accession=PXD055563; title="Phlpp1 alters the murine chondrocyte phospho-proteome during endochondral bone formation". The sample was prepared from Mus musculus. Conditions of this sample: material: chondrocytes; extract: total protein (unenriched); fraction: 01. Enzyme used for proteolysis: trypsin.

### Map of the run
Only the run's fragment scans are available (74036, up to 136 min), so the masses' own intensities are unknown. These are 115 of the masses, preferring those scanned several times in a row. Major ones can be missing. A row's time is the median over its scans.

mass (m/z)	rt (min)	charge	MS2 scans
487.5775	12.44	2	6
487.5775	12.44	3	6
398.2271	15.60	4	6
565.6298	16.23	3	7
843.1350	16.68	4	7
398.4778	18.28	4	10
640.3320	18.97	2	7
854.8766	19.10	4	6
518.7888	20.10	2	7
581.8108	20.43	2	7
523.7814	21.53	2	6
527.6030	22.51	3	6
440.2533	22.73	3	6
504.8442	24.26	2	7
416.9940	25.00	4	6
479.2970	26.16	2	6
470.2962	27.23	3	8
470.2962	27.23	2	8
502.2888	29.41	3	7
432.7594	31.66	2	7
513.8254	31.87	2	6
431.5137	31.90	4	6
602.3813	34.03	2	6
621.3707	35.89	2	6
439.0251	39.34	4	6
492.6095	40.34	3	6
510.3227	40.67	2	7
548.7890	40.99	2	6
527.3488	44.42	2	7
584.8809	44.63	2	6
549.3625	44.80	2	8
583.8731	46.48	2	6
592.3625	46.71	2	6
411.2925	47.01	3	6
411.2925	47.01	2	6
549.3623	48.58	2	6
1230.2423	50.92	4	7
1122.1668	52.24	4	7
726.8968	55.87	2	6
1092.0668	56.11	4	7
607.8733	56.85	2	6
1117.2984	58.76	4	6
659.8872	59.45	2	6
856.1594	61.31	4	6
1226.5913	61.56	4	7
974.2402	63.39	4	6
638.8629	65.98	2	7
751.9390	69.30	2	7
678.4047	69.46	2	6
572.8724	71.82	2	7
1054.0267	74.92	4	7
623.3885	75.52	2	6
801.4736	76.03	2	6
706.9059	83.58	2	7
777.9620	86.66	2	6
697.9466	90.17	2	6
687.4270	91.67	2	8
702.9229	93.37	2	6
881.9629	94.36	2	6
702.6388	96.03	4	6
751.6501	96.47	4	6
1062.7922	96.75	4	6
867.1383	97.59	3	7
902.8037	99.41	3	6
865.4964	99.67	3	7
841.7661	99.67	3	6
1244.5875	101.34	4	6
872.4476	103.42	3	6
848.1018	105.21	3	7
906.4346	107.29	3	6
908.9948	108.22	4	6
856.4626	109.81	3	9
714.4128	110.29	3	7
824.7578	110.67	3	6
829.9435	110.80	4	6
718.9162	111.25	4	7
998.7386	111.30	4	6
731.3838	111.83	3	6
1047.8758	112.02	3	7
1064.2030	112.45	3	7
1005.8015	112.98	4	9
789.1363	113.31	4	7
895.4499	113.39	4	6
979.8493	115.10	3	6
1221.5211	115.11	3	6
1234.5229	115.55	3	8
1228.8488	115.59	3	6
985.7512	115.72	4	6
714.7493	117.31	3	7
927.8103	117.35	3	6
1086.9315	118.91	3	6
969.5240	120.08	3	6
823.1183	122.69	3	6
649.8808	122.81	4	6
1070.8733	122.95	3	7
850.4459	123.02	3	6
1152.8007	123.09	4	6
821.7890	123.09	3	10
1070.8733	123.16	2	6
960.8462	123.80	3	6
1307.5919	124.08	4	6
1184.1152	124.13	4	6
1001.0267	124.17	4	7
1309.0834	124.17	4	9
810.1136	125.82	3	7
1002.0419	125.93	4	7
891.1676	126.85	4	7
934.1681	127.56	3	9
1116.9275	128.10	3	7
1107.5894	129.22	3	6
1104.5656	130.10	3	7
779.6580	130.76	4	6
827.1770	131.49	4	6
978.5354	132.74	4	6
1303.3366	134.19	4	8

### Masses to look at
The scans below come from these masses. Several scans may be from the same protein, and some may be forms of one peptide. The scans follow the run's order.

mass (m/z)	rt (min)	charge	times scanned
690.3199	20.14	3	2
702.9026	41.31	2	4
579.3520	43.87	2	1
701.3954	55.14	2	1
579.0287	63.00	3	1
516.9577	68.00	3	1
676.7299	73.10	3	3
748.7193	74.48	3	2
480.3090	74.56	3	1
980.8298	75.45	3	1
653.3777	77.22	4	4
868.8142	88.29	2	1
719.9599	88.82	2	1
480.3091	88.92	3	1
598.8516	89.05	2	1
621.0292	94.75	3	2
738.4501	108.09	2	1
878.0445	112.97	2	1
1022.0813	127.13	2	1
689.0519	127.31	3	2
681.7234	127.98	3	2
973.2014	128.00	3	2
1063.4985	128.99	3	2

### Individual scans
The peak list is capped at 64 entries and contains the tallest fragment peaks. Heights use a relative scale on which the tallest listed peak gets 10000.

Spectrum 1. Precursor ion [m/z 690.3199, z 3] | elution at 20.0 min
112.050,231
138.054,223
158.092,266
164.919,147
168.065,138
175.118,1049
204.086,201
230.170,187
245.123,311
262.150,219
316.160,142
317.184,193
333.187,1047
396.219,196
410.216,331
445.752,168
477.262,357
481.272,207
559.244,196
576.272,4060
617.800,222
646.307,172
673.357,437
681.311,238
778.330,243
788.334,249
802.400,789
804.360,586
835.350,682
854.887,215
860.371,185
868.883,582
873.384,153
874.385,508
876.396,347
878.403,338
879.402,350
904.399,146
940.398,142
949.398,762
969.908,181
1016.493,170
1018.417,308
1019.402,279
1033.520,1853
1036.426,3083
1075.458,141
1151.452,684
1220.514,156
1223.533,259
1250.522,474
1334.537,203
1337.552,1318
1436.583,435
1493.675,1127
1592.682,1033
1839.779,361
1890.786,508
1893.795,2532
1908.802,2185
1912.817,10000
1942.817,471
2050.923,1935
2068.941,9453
Peptide call: [TMTpro]-GDRGEVDSNGSDGGEASR (99%)
Peak labels: y1-NH3 = 158.092, y1 = 175.118, y2-NH3 = 245.123, y2 = 262.150, y3-NH3 = 316.160, b3^2 = 317.184, y3 = 333.187, b5^2 = 410.216, b2 = 477.262, y6-NH3 = 559.244, y6 = 576.272, b9^2 = 617.800, b10^2 = 646.307, b4-NH3 = 673.357, b11-NH3^2 = 681.311, y8 = 778.330, y16-NH3^2 = 788.334, b5-NH3 = 802.400, b14^2 = 804.360, y9 = 835.350, b15-NH3^2 = 860.371, b15^2 = 868.883, b16^2 = 904.399, y10 = 949.398, b7-NH3 = 1016.493, y11-H2O = 1018.417, y11-NH3 = 1019.402, b7 = 1033.520, y11 = 1036.426, y12 = 1151.452, y13 = 1250.522, y15 = 1436.583, b12 = 1493.675, y16 = 1592.682, prec = 2068.941

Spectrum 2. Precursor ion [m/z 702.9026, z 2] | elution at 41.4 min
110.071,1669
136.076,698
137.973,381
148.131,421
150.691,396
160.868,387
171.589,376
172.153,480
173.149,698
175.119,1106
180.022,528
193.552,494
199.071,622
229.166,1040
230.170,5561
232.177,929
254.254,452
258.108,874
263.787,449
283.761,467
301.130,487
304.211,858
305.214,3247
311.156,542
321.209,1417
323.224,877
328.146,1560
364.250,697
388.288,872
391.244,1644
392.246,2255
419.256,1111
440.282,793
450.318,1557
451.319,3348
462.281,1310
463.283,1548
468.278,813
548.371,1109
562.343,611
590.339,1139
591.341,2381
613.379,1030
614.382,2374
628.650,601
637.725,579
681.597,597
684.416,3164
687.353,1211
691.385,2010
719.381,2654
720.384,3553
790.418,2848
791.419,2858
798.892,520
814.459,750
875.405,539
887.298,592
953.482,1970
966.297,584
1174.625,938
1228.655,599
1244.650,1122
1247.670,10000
Peptide call: [TMTpro]-SAQEAYK[TMTpro] (99%)
Peak labels: imm(Y) = 136.076, cleaved tag = 305.214, a1 = 364.250, b1 = 392.246, y1 = 451.319, b2 = 463.283, b3 = 591.341, y2 = 614.382, b4 = 720.384, b5 = 791.419, y4 = 814.459

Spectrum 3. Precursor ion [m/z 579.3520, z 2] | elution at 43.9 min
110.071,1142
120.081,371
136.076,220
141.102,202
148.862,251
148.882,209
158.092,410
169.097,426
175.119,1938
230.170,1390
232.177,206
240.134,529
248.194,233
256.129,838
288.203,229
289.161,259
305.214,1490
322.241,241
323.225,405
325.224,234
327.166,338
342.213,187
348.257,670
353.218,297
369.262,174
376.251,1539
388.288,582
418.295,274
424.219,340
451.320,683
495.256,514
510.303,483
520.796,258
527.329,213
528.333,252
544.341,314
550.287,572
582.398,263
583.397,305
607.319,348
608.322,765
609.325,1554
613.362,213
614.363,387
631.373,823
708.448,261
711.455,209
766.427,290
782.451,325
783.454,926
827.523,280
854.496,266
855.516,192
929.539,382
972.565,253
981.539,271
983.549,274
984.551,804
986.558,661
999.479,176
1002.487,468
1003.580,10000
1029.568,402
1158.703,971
Peptide call: [TMTpro]-APASPAAIR (98%)
Peak labels: y1-NH3 = 158.092, y1 = 175.119, y2 = 288.203, cleaved tag = 305.214, y3-NH3 = 342.213, a1 = 348.257, b1 = 376.251, y5-NH3 = 510.303, y5 = 527.329, b3 = 544.341, b4-H2O = 613.362, y6 = 614.363, b4 = 631.373, y8 = 782.451

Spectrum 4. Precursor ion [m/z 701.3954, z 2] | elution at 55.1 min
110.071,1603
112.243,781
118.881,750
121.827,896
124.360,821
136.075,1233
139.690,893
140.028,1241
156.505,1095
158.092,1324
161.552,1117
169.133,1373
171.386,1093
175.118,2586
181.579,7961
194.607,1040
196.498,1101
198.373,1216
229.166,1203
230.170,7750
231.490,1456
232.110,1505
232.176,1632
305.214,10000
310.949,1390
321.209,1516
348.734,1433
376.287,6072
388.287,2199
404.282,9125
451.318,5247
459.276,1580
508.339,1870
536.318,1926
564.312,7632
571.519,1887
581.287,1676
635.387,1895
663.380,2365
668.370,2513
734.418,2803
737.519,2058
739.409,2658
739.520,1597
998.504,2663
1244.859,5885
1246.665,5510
Peptide call: unidentified

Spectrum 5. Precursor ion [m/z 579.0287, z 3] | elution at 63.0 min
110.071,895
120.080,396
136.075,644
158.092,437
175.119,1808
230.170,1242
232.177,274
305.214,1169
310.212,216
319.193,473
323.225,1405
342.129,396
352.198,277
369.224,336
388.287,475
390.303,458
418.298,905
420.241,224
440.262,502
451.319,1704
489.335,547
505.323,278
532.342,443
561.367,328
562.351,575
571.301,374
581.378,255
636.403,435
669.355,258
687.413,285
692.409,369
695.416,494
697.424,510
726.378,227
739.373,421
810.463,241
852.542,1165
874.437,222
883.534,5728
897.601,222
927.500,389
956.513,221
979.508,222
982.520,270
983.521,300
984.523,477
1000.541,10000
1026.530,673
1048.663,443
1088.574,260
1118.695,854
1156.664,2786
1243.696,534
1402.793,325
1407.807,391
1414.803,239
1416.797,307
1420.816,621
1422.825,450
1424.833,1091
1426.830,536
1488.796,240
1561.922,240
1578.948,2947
Peptide call: [TMTpro]-K[TMTpro]DPVLLQGTR (90%)
Peak labels: y1-NH3 = 158.092, y1 = 175.119, cleaved tag = 305.214, b5^2 = 581.378, y6 = 687.413, b2 = 852.542, y8 = 883.534, b4 = 1048.663

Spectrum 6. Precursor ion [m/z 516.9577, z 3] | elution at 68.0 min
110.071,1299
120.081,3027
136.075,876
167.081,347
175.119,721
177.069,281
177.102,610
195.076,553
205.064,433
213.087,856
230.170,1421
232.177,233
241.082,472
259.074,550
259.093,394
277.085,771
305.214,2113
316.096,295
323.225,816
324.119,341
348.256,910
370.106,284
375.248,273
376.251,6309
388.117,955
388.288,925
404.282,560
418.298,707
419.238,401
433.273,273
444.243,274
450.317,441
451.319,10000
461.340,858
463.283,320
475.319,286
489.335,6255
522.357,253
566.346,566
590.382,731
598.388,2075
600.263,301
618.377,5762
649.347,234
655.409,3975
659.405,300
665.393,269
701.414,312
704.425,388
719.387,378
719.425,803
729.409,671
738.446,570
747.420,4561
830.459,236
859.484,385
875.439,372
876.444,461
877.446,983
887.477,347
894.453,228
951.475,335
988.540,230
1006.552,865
Peptide call: [TMTpro]-AIEEM[Oxidation]GFK[TMTpro] (99%)
Peak labels: imm(F) = 120.081, internal M[Oxidation]G-CO = 177.069, internal M[Oxidation]G = 205.064, internal EE-H2O = 241.082, internal EM[Oxidation]-H2O = 259.074, internal EE = 259.093, internal EM[Oxidation] = 277.085, cleaved tag = 305.214, a1 = 348.256, b1 = 376.251, y1 = 451.319, a2 = 461.340, b2 = 489.335, a3 = 590.382, y2 = 598.388, b3 = 618.377, y3 = 655.409, a4 = 719.425, b4-H2O = 729.409, y4-CH4SO = 738.446, b4 = 747.420, b5-CH4SO = 830.459, b5-H2O = 876.444, b6-CH4SO = 887.477, b5 = 894.453, b6 = 951.475

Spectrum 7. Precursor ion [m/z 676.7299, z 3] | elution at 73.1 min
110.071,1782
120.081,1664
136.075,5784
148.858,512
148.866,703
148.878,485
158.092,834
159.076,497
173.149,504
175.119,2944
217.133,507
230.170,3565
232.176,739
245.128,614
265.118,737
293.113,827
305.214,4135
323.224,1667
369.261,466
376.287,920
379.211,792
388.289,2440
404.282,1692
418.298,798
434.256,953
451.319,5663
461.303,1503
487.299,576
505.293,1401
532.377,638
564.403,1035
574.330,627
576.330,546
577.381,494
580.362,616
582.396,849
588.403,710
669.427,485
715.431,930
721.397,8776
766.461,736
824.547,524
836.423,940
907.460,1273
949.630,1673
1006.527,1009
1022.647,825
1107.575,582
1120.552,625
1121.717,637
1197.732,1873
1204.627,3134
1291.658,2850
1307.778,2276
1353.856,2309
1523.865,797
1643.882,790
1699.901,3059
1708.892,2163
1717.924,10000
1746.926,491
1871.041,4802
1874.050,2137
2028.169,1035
Peptide call: [TMTpro]-K[TMTpro]SPTVADFSAQIR (99%)
Peak labels: imm(F) = 120.081, y1-NH3 = 158.092, y1 = 175.119, cleaved tag = 305.214, b1^2 = 369.261, b3^2 = 461.303, y4 = 487.299, y5 = 574.330, y6 = 721.397, b2 = 824.547, y7 = 836.423, y8 = 907.460, y9 = 1006.527, b4 = 1022.647, y10 = 1107.575, b5 = 1121.717, y11 = 1204.627, y12 = 1291.658, b7 = 1307.778, b9-H2O = 1523.865, prec = 2028.169

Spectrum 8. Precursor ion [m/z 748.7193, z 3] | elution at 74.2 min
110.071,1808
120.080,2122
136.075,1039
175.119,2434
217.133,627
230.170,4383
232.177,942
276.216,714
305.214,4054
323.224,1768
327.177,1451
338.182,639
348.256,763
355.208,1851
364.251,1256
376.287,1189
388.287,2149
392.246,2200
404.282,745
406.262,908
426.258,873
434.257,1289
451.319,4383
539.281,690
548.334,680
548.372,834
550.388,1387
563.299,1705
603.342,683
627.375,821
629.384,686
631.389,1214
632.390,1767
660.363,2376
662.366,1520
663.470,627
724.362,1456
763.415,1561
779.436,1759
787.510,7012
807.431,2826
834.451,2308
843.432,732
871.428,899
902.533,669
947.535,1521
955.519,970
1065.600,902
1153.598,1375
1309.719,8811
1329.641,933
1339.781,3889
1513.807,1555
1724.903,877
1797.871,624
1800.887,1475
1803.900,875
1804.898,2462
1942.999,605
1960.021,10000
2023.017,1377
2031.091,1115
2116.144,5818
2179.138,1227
Peptide call: [TMTpro]-SM[Oxidation]QGFPFYDK[TMTpro]PM[Oxidation]R (90%)
Peak labels: imm(F) = 120.080, imm(Y) = 136.075, y1 = 175.119, cleaved tag = 305.214, y3-CH4SO = 355.208, a1 = 364.251, b1 = 392.246, y4^2 = 426.258, b2 = 539.281, b3-CH4SO = 603.342, b4-CH4SO = 660.363, b4 = 724.362, y4-CH4SO = 787.510, b5-CH4SO = 807.431, a5 = 843.432, b5 = 871.428, y5-CH4SO = 902.533, y6-CH4SO = 1065.600, y8-CH4SO = 1309.719, b9-CH4SO = 1329.641, y10-CH4SO = 1513.807

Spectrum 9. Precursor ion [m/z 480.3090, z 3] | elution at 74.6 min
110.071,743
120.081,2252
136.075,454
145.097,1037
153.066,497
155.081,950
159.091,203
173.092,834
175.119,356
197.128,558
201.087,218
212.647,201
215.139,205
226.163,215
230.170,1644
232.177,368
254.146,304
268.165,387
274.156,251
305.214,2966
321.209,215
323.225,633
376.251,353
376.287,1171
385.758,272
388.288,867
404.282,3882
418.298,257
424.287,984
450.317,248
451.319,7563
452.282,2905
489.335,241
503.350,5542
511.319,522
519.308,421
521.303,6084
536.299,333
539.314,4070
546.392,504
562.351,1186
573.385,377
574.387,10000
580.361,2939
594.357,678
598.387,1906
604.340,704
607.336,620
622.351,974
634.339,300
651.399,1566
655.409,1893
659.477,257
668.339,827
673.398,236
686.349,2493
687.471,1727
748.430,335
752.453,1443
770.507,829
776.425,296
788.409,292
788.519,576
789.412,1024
Peptide call: [TMTpro]-VVAITAEK[TMTpro] (99%)
Peak labels: internal TA-CO = 145.097, internal TA-H2O = 155.081, internal TA = 173.092, internal IT-H2O = 197.128, internal AE = 201.087, internal IT = 215.139, y1^2 = 226.163, cleaved tag = 305.214, a1 = 376.287, b1 = 404.282, y1 = 451.319, b2 = 503.350, a3 = 546.392, y2-H2O = 562.351, b3 = 574.387, y2 = 580.361, y3 = 651.399, a4 = 659.477, b4 = 687.471, y4 = 752.453, b5-H2O = 770.507, b5 = 788.519

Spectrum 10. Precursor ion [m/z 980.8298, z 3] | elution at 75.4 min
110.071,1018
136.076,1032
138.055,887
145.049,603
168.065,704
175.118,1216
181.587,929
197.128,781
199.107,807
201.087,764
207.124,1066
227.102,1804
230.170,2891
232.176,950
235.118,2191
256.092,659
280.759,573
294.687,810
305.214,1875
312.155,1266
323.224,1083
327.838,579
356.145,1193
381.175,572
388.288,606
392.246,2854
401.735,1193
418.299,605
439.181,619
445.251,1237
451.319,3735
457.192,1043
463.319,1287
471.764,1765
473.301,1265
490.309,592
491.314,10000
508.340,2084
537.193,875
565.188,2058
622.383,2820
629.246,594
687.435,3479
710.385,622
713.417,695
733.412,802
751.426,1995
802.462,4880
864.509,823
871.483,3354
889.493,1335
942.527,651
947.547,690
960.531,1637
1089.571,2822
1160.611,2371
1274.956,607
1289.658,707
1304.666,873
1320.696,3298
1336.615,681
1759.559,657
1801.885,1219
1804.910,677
Peptide call: [TMTpro]-SVPVDSAEAQSGGMPEETLENGK[TMTpro] (99%)
Peak labels: internal VP = 197.128, internal PE-CO = 199.107, internal AE = 201.087, internal PE = 227.102, cleaved tag = 305.214, internal PVD = 312.155, internal PEE = 356.145, b1 = 392.246, y1 = 451.319, internal PEET = 457.192, a2 = 463.319, b2-H2O = 473.301, b2 = 491.314, y2 = 508.340, y3 = 622.383, b4 = 687.435, y4-H2O = 733.412, y4 = 751.426, b5 = 802.462, y5 = 864.509, b6-H2O = 871.483, b6 = 889.493, b7-H2O = 942.527, y6-H2O = 947.547, b7 = 960.531, b8 = 1089.571, b9 = 1160.611, y9 = 1320.696

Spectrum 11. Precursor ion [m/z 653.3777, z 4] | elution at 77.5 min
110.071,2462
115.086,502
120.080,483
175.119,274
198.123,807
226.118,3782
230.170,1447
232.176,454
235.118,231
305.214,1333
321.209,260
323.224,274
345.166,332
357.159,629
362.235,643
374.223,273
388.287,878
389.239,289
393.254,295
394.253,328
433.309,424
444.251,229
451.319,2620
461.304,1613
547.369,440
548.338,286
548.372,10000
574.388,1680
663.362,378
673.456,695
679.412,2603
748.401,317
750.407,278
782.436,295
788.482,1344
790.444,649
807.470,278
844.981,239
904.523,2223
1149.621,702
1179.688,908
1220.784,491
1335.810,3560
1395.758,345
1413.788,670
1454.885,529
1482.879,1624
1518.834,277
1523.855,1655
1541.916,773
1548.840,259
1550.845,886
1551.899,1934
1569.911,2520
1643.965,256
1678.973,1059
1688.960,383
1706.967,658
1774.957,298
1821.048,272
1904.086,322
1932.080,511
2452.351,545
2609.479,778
Peptide call: [TMTpro]-GVIVDK[TMTpro]DFSHPQMPK[TMTpro] (99%)
Peak labels: imm(H) = 110.071, imm(F) = 120.080, internal PQ-CO = 198.123, internal PQ = 226.118, internal HP = 235.118, cleaved tag = 305.214, internal PQM = 357.159, b1 = 362.235, a2 = 433.309, y5-NH3^2 = 444.251, y1 = 451.319, b2 = 461.304, internal DK[TMTpro] = 548.338, y2 = 548.372, b3 = 574.388, internal DK[TMTpro]D = 663.362, b4 = 673.456, y3 = 679.412, internal K[TMTpro]DFS = 782.436, b5 = 788.482, y4-NH3 = 790.444, y4 = 807.470, b10-H2O^2 = 844.981, y5 = 904.523, b6 = 1220.784, b7 = 1335.810, a8 = 1454.885, b8 = 1482.879, a9 = 1541.916, b9-H2O = 1551.899, b9 = 1569.911, a10 = 1678.973, b10-H2O = 1688.960, b10 = 1706.967, a12 = 1904.086, b12 = 1932.080

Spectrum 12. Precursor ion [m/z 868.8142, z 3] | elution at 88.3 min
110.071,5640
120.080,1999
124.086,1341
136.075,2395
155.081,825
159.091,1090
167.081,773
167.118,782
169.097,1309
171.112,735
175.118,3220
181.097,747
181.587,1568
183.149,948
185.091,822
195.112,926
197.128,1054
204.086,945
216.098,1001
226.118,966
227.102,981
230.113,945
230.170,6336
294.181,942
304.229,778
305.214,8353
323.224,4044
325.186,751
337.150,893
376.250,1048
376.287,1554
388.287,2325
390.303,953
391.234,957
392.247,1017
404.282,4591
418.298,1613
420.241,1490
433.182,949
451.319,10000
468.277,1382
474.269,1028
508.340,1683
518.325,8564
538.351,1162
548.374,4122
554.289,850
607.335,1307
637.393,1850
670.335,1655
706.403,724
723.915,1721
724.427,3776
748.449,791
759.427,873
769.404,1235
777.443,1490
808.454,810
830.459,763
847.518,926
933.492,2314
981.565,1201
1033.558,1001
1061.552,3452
Peptide call: [TMTpro]-VNPGSSSQPPPVTAGSLSWK[TMTpro] (99%)
Peak labels: imm(W) = 159.091, internal AGS = 216.098, internal TAG = 230.113, internal PPV = 294.181, cleaved tag = 305.214, a1 = 376.287, internal PPPV = 391.234, b1 = 404.282, y1 = 451.319, b2 = 518.325, y2 = 637.393, y11^2 = 723.915, y3 = 724.427, b5 = 759.427, b7 = 933.492, y6 = 981.565, a8 = 1033.558, b8 = 1061.552

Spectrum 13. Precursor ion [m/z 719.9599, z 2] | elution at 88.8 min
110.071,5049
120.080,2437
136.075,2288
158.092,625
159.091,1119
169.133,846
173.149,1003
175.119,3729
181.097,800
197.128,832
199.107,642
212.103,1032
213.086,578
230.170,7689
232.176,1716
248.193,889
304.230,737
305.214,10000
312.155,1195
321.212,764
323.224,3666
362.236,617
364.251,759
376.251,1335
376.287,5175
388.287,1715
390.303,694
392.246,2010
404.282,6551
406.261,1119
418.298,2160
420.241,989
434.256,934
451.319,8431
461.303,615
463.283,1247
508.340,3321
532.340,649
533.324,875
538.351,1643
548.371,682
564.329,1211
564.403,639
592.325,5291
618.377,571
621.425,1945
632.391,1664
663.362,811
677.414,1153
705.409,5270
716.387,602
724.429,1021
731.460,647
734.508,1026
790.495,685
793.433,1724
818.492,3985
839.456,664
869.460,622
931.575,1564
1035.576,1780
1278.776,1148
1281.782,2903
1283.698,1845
Peptide call: [TMTpro]-SAELLLGK[TMTpro] (99%)
Peak labels: cleaved tag = 305.214, a1 = 364.251, b1 = 392.246, y1 = 451.319, b2 = 463.283, y2 = 508.340, a3 = 564.329, b3 = 592.325, y3 = 621.425, a4 = 677.414, b4 = 705.409, y4 = 734.508, a5 = 790.495, b5 = 818.492, b6 = 931.575

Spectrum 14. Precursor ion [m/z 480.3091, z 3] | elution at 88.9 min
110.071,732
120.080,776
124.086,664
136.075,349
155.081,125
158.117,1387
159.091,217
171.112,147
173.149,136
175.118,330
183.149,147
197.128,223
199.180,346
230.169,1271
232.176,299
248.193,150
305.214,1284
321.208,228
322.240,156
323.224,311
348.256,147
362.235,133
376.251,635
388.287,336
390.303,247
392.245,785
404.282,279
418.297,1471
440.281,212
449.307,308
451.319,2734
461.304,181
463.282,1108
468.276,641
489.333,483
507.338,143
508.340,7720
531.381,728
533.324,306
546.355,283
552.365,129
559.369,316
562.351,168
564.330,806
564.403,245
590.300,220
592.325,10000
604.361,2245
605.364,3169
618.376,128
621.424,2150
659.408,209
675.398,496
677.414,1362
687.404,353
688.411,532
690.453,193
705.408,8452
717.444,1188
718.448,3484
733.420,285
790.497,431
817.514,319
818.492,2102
The same neutral mass as scan 13, at another charge and at about the same time. Shared peaks include that scan's b1, b2, b3, b4, b5, y1, y2 and y3.
Peptide call: [TMTpro]-SAELLLGK[TMTpro] (99%)
Peak labels: internal LG = 171.112, cleaved tag = 305.214, b1 = 392.245, y1 = 451.319, b2 = 463.282, y2 = 508.340, a3 = 564.330, b3 = 592.325, y3 = 621.424, a4 = 677.414, b4-H2O = 687.404, b4 = 705.408, a5 = 790.497, b5 = 818.492

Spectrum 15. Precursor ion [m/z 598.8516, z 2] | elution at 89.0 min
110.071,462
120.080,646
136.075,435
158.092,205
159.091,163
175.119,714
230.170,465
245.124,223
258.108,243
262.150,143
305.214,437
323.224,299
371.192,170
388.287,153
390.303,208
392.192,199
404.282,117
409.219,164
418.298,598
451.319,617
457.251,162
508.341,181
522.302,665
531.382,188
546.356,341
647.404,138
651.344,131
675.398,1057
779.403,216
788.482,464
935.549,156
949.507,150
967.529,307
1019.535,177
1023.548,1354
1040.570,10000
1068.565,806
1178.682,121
Peptide call: [TMTpro]-LQEIFSR (99%)
Peak labels: imm(F) = 120.080, y1-NH3 = 158.092, y1 = 175.119, y2-NH3 = 245.124, y2 = 262.150, cleaved tag = 305.214, internal QEI = 371.192, a1 = 390.303, y3-NH3 = 392.192, y3 = 409.219, b1 = 418.298, y4 = 522.302, b2 = 546.356, a3 = 647.404, y5 = 651.344, b3 = 675.398, y6 = 779.403, b4 = 788.482, b5 = 935.549

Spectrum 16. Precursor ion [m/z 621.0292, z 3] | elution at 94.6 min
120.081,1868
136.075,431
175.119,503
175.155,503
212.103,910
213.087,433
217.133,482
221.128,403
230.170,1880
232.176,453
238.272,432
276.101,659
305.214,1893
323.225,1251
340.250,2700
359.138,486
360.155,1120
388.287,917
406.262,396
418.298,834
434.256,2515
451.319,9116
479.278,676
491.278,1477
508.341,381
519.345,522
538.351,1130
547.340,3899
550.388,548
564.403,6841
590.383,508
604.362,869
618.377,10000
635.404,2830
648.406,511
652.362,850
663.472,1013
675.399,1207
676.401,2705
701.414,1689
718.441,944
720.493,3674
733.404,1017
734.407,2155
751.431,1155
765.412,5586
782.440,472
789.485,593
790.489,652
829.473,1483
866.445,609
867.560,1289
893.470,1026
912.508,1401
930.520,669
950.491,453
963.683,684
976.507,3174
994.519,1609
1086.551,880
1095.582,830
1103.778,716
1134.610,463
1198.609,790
Peptide call: [TMTpro]-ELAM[Oxidation]QTFGVLK[TMTpro] (99%)
Peak labels: imm(F) = 120.081, internal M[Oxidation]Q = 276.101, cleaved tag = 305.214, a1 = 406.262, b1 = 434.256, y1 = 451.319, a2 = 519.345, b2 = 547.340, y2 = 564.403, a3 = 590.383, b3 = 618.377, y3 = 663.472, b4-CH4SO = 701.414, y4 = 720.493, b4 = 765.412, b5-CH4SO = 829.473, y5 = 867.560, b5 = 893.470, b6-CH4SO = 930.520, b6-H2O = 976.507, b6 = 994.519, b8-CH4SO = 1134.610, b8 = 1198.609

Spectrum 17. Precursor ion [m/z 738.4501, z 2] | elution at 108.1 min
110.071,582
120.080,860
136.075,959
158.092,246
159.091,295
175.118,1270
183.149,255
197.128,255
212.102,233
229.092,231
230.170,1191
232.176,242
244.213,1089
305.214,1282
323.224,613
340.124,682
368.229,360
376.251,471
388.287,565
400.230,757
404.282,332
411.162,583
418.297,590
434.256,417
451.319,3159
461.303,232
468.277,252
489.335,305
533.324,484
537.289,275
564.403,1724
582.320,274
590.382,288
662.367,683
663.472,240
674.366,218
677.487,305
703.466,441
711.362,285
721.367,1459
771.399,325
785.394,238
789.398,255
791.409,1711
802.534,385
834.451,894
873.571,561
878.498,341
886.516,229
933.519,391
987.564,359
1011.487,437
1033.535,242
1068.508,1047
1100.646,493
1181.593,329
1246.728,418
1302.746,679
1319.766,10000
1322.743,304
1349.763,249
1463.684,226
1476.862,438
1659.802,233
Peptide call: [TMTpro]-ALTLVAMSPLR (90%)
Peak labels: y1-NH3 = 158.092, y1 = 175.118, cleaved tag = 305.214, y3-NH3 = 368.229, b1 = 376.251, b2 = 489.335, b3 = 590.382, y6 = 674.366, b4 = 703.466, b5 = 802.534, b6 = 873.571, y8 = 886.516, y9 = 987.564, y10 = 1100.646

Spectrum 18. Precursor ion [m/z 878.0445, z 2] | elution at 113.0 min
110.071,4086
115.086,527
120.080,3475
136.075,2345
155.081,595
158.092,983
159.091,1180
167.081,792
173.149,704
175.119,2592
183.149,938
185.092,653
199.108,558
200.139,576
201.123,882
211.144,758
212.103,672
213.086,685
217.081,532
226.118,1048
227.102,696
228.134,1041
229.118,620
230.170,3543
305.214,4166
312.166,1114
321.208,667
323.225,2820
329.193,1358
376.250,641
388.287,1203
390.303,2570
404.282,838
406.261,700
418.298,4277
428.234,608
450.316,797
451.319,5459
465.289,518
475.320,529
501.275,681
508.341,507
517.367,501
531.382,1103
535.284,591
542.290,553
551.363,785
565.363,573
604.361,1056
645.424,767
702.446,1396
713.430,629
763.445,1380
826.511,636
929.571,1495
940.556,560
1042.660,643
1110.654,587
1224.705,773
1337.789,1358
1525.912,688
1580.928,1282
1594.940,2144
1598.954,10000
Peptide call: [TMTpro]-LLNGINIIVATPGR (99%)
Peak labels: y1-NH3 = 158.092, y1 = 175.119, cleaved tag = 305.214, y3-NH3 = 312.166, y3 = 329.193, a1 = 390.303, b1 = 418.298, y5 = 501.275, b2 = 531.382, b3 = 645.424, b4 = 702.446, y7 = 713.430, y8 = 826.511, b6 = 929.571, y9 = 940.556, b7 = 1042.660, y11 = 1110.654, y12 = 1224.705, y13 = 1337.789

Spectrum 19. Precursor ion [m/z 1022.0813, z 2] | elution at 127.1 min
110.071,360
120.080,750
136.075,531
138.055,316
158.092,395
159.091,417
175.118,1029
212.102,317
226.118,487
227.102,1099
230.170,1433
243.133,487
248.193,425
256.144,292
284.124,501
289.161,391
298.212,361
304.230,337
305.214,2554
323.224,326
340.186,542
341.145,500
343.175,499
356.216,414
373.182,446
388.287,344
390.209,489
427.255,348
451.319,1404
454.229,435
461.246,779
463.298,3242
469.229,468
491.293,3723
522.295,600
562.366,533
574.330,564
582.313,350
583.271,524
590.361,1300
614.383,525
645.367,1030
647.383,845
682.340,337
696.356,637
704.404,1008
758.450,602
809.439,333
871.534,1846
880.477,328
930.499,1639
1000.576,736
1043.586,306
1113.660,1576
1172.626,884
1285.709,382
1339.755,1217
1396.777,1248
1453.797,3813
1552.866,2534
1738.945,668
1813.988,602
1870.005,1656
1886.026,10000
Peptide call: [TMTpro]-WVGGPEIELIAIATGGR (99%)
Peak labels: y1-NH3 = 158.092, imm(W) = 159.091, y1 = 175.118, internal GGP = 212.102, internal PE = 227.102, internal EI = 243.133, internal GPE = 284.124, y3 = 289.161, internal LIA = 298.212, cleaved tag = 305.214, internal PEI = 340.186, internal GGPE = 341.145, internal IEL = 356.216, y4-NH3 = 373.182, y4 = 390.209, internal ELIA = 427.255, y5 = 461.246, a1 = 463.298, internal PEIE = 469.229, b1 = 491.293, a2 = 562.366, y6 = 574.330, internal PEIEL = 582.313, b2 = 590.361, y7 = 645.367, b3 = 647.383, b4 = 704.404, y8 = 758.450, y9 = 871.534, b6 = 930.499, y10 = 1000.576, b7 = 1043.586, y11 = 1113.660, b8 = 1172.626, b9 = 1285.709, y13 = 1339.755, y14 = 1396.777, y15 = 1453.797, y16 = 1552.866

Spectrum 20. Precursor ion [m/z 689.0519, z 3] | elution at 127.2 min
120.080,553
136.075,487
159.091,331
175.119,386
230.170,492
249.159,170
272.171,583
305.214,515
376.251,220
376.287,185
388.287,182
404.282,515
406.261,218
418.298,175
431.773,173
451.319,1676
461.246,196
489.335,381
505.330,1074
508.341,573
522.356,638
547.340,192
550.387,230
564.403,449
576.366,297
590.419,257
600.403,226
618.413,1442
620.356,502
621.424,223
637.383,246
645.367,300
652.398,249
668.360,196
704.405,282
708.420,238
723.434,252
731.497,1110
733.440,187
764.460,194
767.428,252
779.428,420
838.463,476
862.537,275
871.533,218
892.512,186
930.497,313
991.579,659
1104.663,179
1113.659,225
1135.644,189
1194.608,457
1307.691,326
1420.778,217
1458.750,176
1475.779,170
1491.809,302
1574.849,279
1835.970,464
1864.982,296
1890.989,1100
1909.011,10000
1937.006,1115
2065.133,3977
Peptide call: [TMTpro]-WVGGPEIELIAIATGGR with a sodium ion in place of a proton (+21.982 Da) (unlocalised) (40%)
Peak labels: imm(W) = 159.091, y1 = 175.119, cleaved tag = 305.214, y5 = 461.246, y7 = 645.367, b4 = 704.405, y9 = 871.533, b6 = 930.497, y11 = 1135.644, b8 = 1194.608, b9 = 1307.691, b10 = 1420.778, y15-NH3 = 1458.750, y15 = 1475.779, b11 = 1491.809, y16 = 1574.849, prec = 2065.133

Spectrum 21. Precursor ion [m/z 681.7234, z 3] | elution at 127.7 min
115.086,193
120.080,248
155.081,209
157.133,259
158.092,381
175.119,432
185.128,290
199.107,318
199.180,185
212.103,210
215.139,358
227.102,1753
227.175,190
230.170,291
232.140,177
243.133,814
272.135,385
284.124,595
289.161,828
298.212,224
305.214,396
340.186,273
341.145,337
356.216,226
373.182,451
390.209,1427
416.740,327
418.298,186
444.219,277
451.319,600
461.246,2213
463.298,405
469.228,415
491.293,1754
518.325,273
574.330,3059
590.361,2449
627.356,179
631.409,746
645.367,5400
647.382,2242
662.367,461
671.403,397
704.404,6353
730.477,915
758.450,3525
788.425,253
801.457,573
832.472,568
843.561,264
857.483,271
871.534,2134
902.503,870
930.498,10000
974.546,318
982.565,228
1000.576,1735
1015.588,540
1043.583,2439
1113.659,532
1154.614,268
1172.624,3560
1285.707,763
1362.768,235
The same neutral mass as scan 19, in a different charge state. Recurring here: scan 19's y4, y5, y6, y7, y8, y9, y10 and y11.
Peptide call: [TMTpro]-WVGGPEIELIAIATGGR (99%)
Peak labels: internal GP = 155.081, internal IA-CO = 157.133, y1-NH3 = 158.092, y1 = 175.119, internal IA = 185.128, internal PE-CO = 199.107, internal LI-CO = 199.180, internal GGP = 212.103, internal EI-CO = 215.139, internal PE = 227.102, internal LI = 227.175, y2 = 232.140, internal EI = 243.133, y3-NH3 = 272.135, internal GPE = 284.124, y3 = 289.161, internal LIA = 298.212, cleaved tag = 305.214, internal PEI = 340.186, internal GGPE = 341.145, internal IEL = 356.216, y4-NH3 = 373.182, y4 = 390.209, y5-NH3 = 444.219, y5 = 461.246, a1 = 463.298, internal PEIE = 469.228, b1 = 491.293, y6 = 574.330, b2 = 590.361, y7-H2O = 627.356, y7 = 645.367, b3 = 647.382, b4 = 704.404, y8 = 758.450, b5 = 801.457, y9 = 871.534, a6 = 902.503, b6 = 930.498, y10-H2O = 982.565, y10 = 1000.576, a7 = 1015.588, b7 = 1043.583, y11 = 1113.659, b8-H2O = 1154.614, b8 = 1172.624, b9 = 1285.707

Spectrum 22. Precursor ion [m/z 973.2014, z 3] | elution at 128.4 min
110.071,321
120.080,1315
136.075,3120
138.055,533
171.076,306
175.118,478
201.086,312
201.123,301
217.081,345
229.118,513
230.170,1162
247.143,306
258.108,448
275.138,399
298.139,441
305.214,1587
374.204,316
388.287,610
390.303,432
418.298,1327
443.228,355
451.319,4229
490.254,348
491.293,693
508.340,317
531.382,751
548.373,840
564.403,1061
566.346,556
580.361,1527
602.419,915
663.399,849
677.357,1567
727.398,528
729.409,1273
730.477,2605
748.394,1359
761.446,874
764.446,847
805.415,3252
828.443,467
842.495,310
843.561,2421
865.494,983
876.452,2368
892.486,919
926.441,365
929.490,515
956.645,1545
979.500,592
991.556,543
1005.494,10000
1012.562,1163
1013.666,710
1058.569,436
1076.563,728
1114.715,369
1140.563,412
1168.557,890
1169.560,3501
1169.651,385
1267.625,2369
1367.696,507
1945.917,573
Peptide call: [TMTpro]-LLAQLLGTSEEDSVVDTIYDK[TMTpro] (99%)
Peak labels: imm(Y) = 136.075, cleaved tag = 305.214, a1 = 390.303, b1 = 418.298, y1 = 451.319, b2 = 531.382, y2 = 566.346, b3 = 602.419, y3 = 729.409, b4 = 730.477, y4 = 842.495, b5 = 843.561, b6 = 956.645, b7 = 1013.666, y6 = 1058.569, b8 = 1114.715
Likely co-fragmented peptide: [TMTpro]-WGEAGAEYVVESTGVFTTM[Oxidation]EK[TMTpro], charge 3, m/z 972.49; its peaks: y2 = 580.361, b3 = 677.357, y3 = 727.398, b4 = 748.394, b5 = 805.415, y4 = 828.443, b6 = 876.452, y5 = 929.490, b7 = 1005.494, y6 = 1076.563, b8 = 1168.557, b9 = 1267.625

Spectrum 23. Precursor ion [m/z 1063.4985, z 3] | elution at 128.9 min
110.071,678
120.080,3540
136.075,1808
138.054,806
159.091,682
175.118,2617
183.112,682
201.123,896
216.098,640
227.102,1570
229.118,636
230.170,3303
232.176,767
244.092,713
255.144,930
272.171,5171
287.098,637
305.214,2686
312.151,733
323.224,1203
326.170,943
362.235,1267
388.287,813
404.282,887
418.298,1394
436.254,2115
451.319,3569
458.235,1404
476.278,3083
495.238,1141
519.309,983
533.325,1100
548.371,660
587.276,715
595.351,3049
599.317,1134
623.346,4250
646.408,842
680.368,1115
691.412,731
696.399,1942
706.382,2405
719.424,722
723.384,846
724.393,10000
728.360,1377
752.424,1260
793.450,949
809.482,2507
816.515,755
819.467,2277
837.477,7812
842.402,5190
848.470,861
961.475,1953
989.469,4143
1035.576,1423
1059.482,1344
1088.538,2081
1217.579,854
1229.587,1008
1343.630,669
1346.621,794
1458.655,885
Peptide call: [TMTpro]-MYENFVEEVDAVDNGISQWAEGEPR (99%)
Peak labels: imm(F) = 120.080, imm(Y) = 136.075, imm(W) = 159.091, y1 = 175.118, y2-NH3 = 255.144, y2 = 272.171, internal DNG = 287.098, cleaved tag = 305.214, b1 = 436.254, y4 = 458.235, y5 = 587.276, b2 = 599.317, b3 = 728.360, b4 = 842.402, a5 = 961.475, b5 = 989.469, y9 = 1059.482, b6 = 1088.538, b7 = 1217.579, y11 = 1229.587, y12 = 1343.630, b8 = 1346.621, y13 = 1458.655

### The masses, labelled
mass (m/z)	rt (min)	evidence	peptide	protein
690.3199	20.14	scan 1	[TMTpro]-GDRGEVDSNGSDGGEASR	Kdm3b
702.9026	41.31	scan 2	[TMTpro]-SAQEAYK[TMTpro]	Ddx18
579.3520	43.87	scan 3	[TMTpro]-APASPAAIR	Cand2
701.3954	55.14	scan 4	not assigned	-
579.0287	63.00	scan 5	[TMTpro]-K[TMTpro]DPVLLQGTR	Kdm3b
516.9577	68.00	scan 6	[TMTpro]-AIEEM[Oxidation]GFK[TMTpro]	Ddx18
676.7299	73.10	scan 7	[TMTpro]-K[TMTpro]SPTVADFSAQIR	Cand2
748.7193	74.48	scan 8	[TMTpro]-SM[Oxidation]QGFPFYDK[TMTpro]PM[Oxidation]R	Snrpa
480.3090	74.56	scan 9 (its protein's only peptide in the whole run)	[TMTpro]-VVAITAEK[TMTpro]	Cpped1 (rests on one peptide)
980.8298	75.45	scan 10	[TMTpro]-SVPVDSAEAQSGGMPEETLENGK[TMTpro]	Ddx18
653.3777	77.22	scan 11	[TMTpro]-GVIVDK[TMTpro]DFSHPQMPK[TMTpro]	Cct5
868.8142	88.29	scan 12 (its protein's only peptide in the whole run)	[TMTpro]-VNPGSSSQPPPVTAGSLSWK[TMTpro]	Lmo4 (rests on one peptide)
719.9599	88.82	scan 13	[TMTpro]-SAELLLGK[TMTpro]	Kdm3b
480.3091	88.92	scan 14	[TMTpro]-SAELLLGK[TMTpro]	Kdm3b
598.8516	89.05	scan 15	[TMTpro]-LQEIFSR	Kdm3b
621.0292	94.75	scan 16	[TMTpro]-ELAM[Oxidation]QTFGVLK[TMTpro]	Ddx18
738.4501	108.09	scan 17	[TMTpro]-ALTLVAMSPLR	Cand2
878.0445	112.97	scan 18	[TMTpro]-LLNGINIIVATPGR	Ddx18
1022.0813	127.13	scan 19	[TMTpro]-WVGGPEIELIAIATGGR	Cct5
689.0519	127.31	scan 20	[TMTpro]-WVGGPEIELIAIATGGR and a sodium ion in place of a proton (+21.982 Da), position not fixed by the fragments (only a guess)	Cct5, if the peptide is right
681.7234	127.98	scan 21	[TMTpro]-WVGGPEIELIAIATGGR	Cct5
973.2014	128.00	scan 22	[TMTpro]-LLAQLLGTSEEDSVVDTIYDK[TMTpro]	Myg1
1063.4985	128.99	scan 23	[TMTpro]-MYENFVEEVDAVDNGISQWAEGEPR	Myg1

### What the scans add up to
- Scans 1, 5, 13, 14 and 15: 4 peptides of Lysine-specific demethylase 3B (Kdm3b, Q6ZPY7). These scans cover residues 103-112, 188-194, 305-322 and 853-860 of its 1762 residues.
- Scans 2, 6, 10, 16 and 18: 5 peptides of ATP-dependent RNA helicase DDX18 (Ddx18, Q8K363). These scans cover residues 60-82, 183-190, 252-262, 288-301 and 568-574 of its 660 residues.
- Scans 3, 7 and 17: 3 peptides of Cullin-associated NEDD8-dissociated protein 2 (Cand2, Q6ZQ73). These scans cover residues 227-235, 632-642 and 1195-1207 of its 1235 residues.
- Scans 11, 19 and 21: 2 peptides of T-complex protein 1 subunit epsilon (Cct5, P80316). These scans cover residues 227-241 and 324-340 of its 541 residues. Scan 20 may belong here too.
- Scans 22 and 23: 2 peptides of MYG1 exonuclease (Myg1, Q9JK81). These scans cover residues 142-187 of its 380 residues.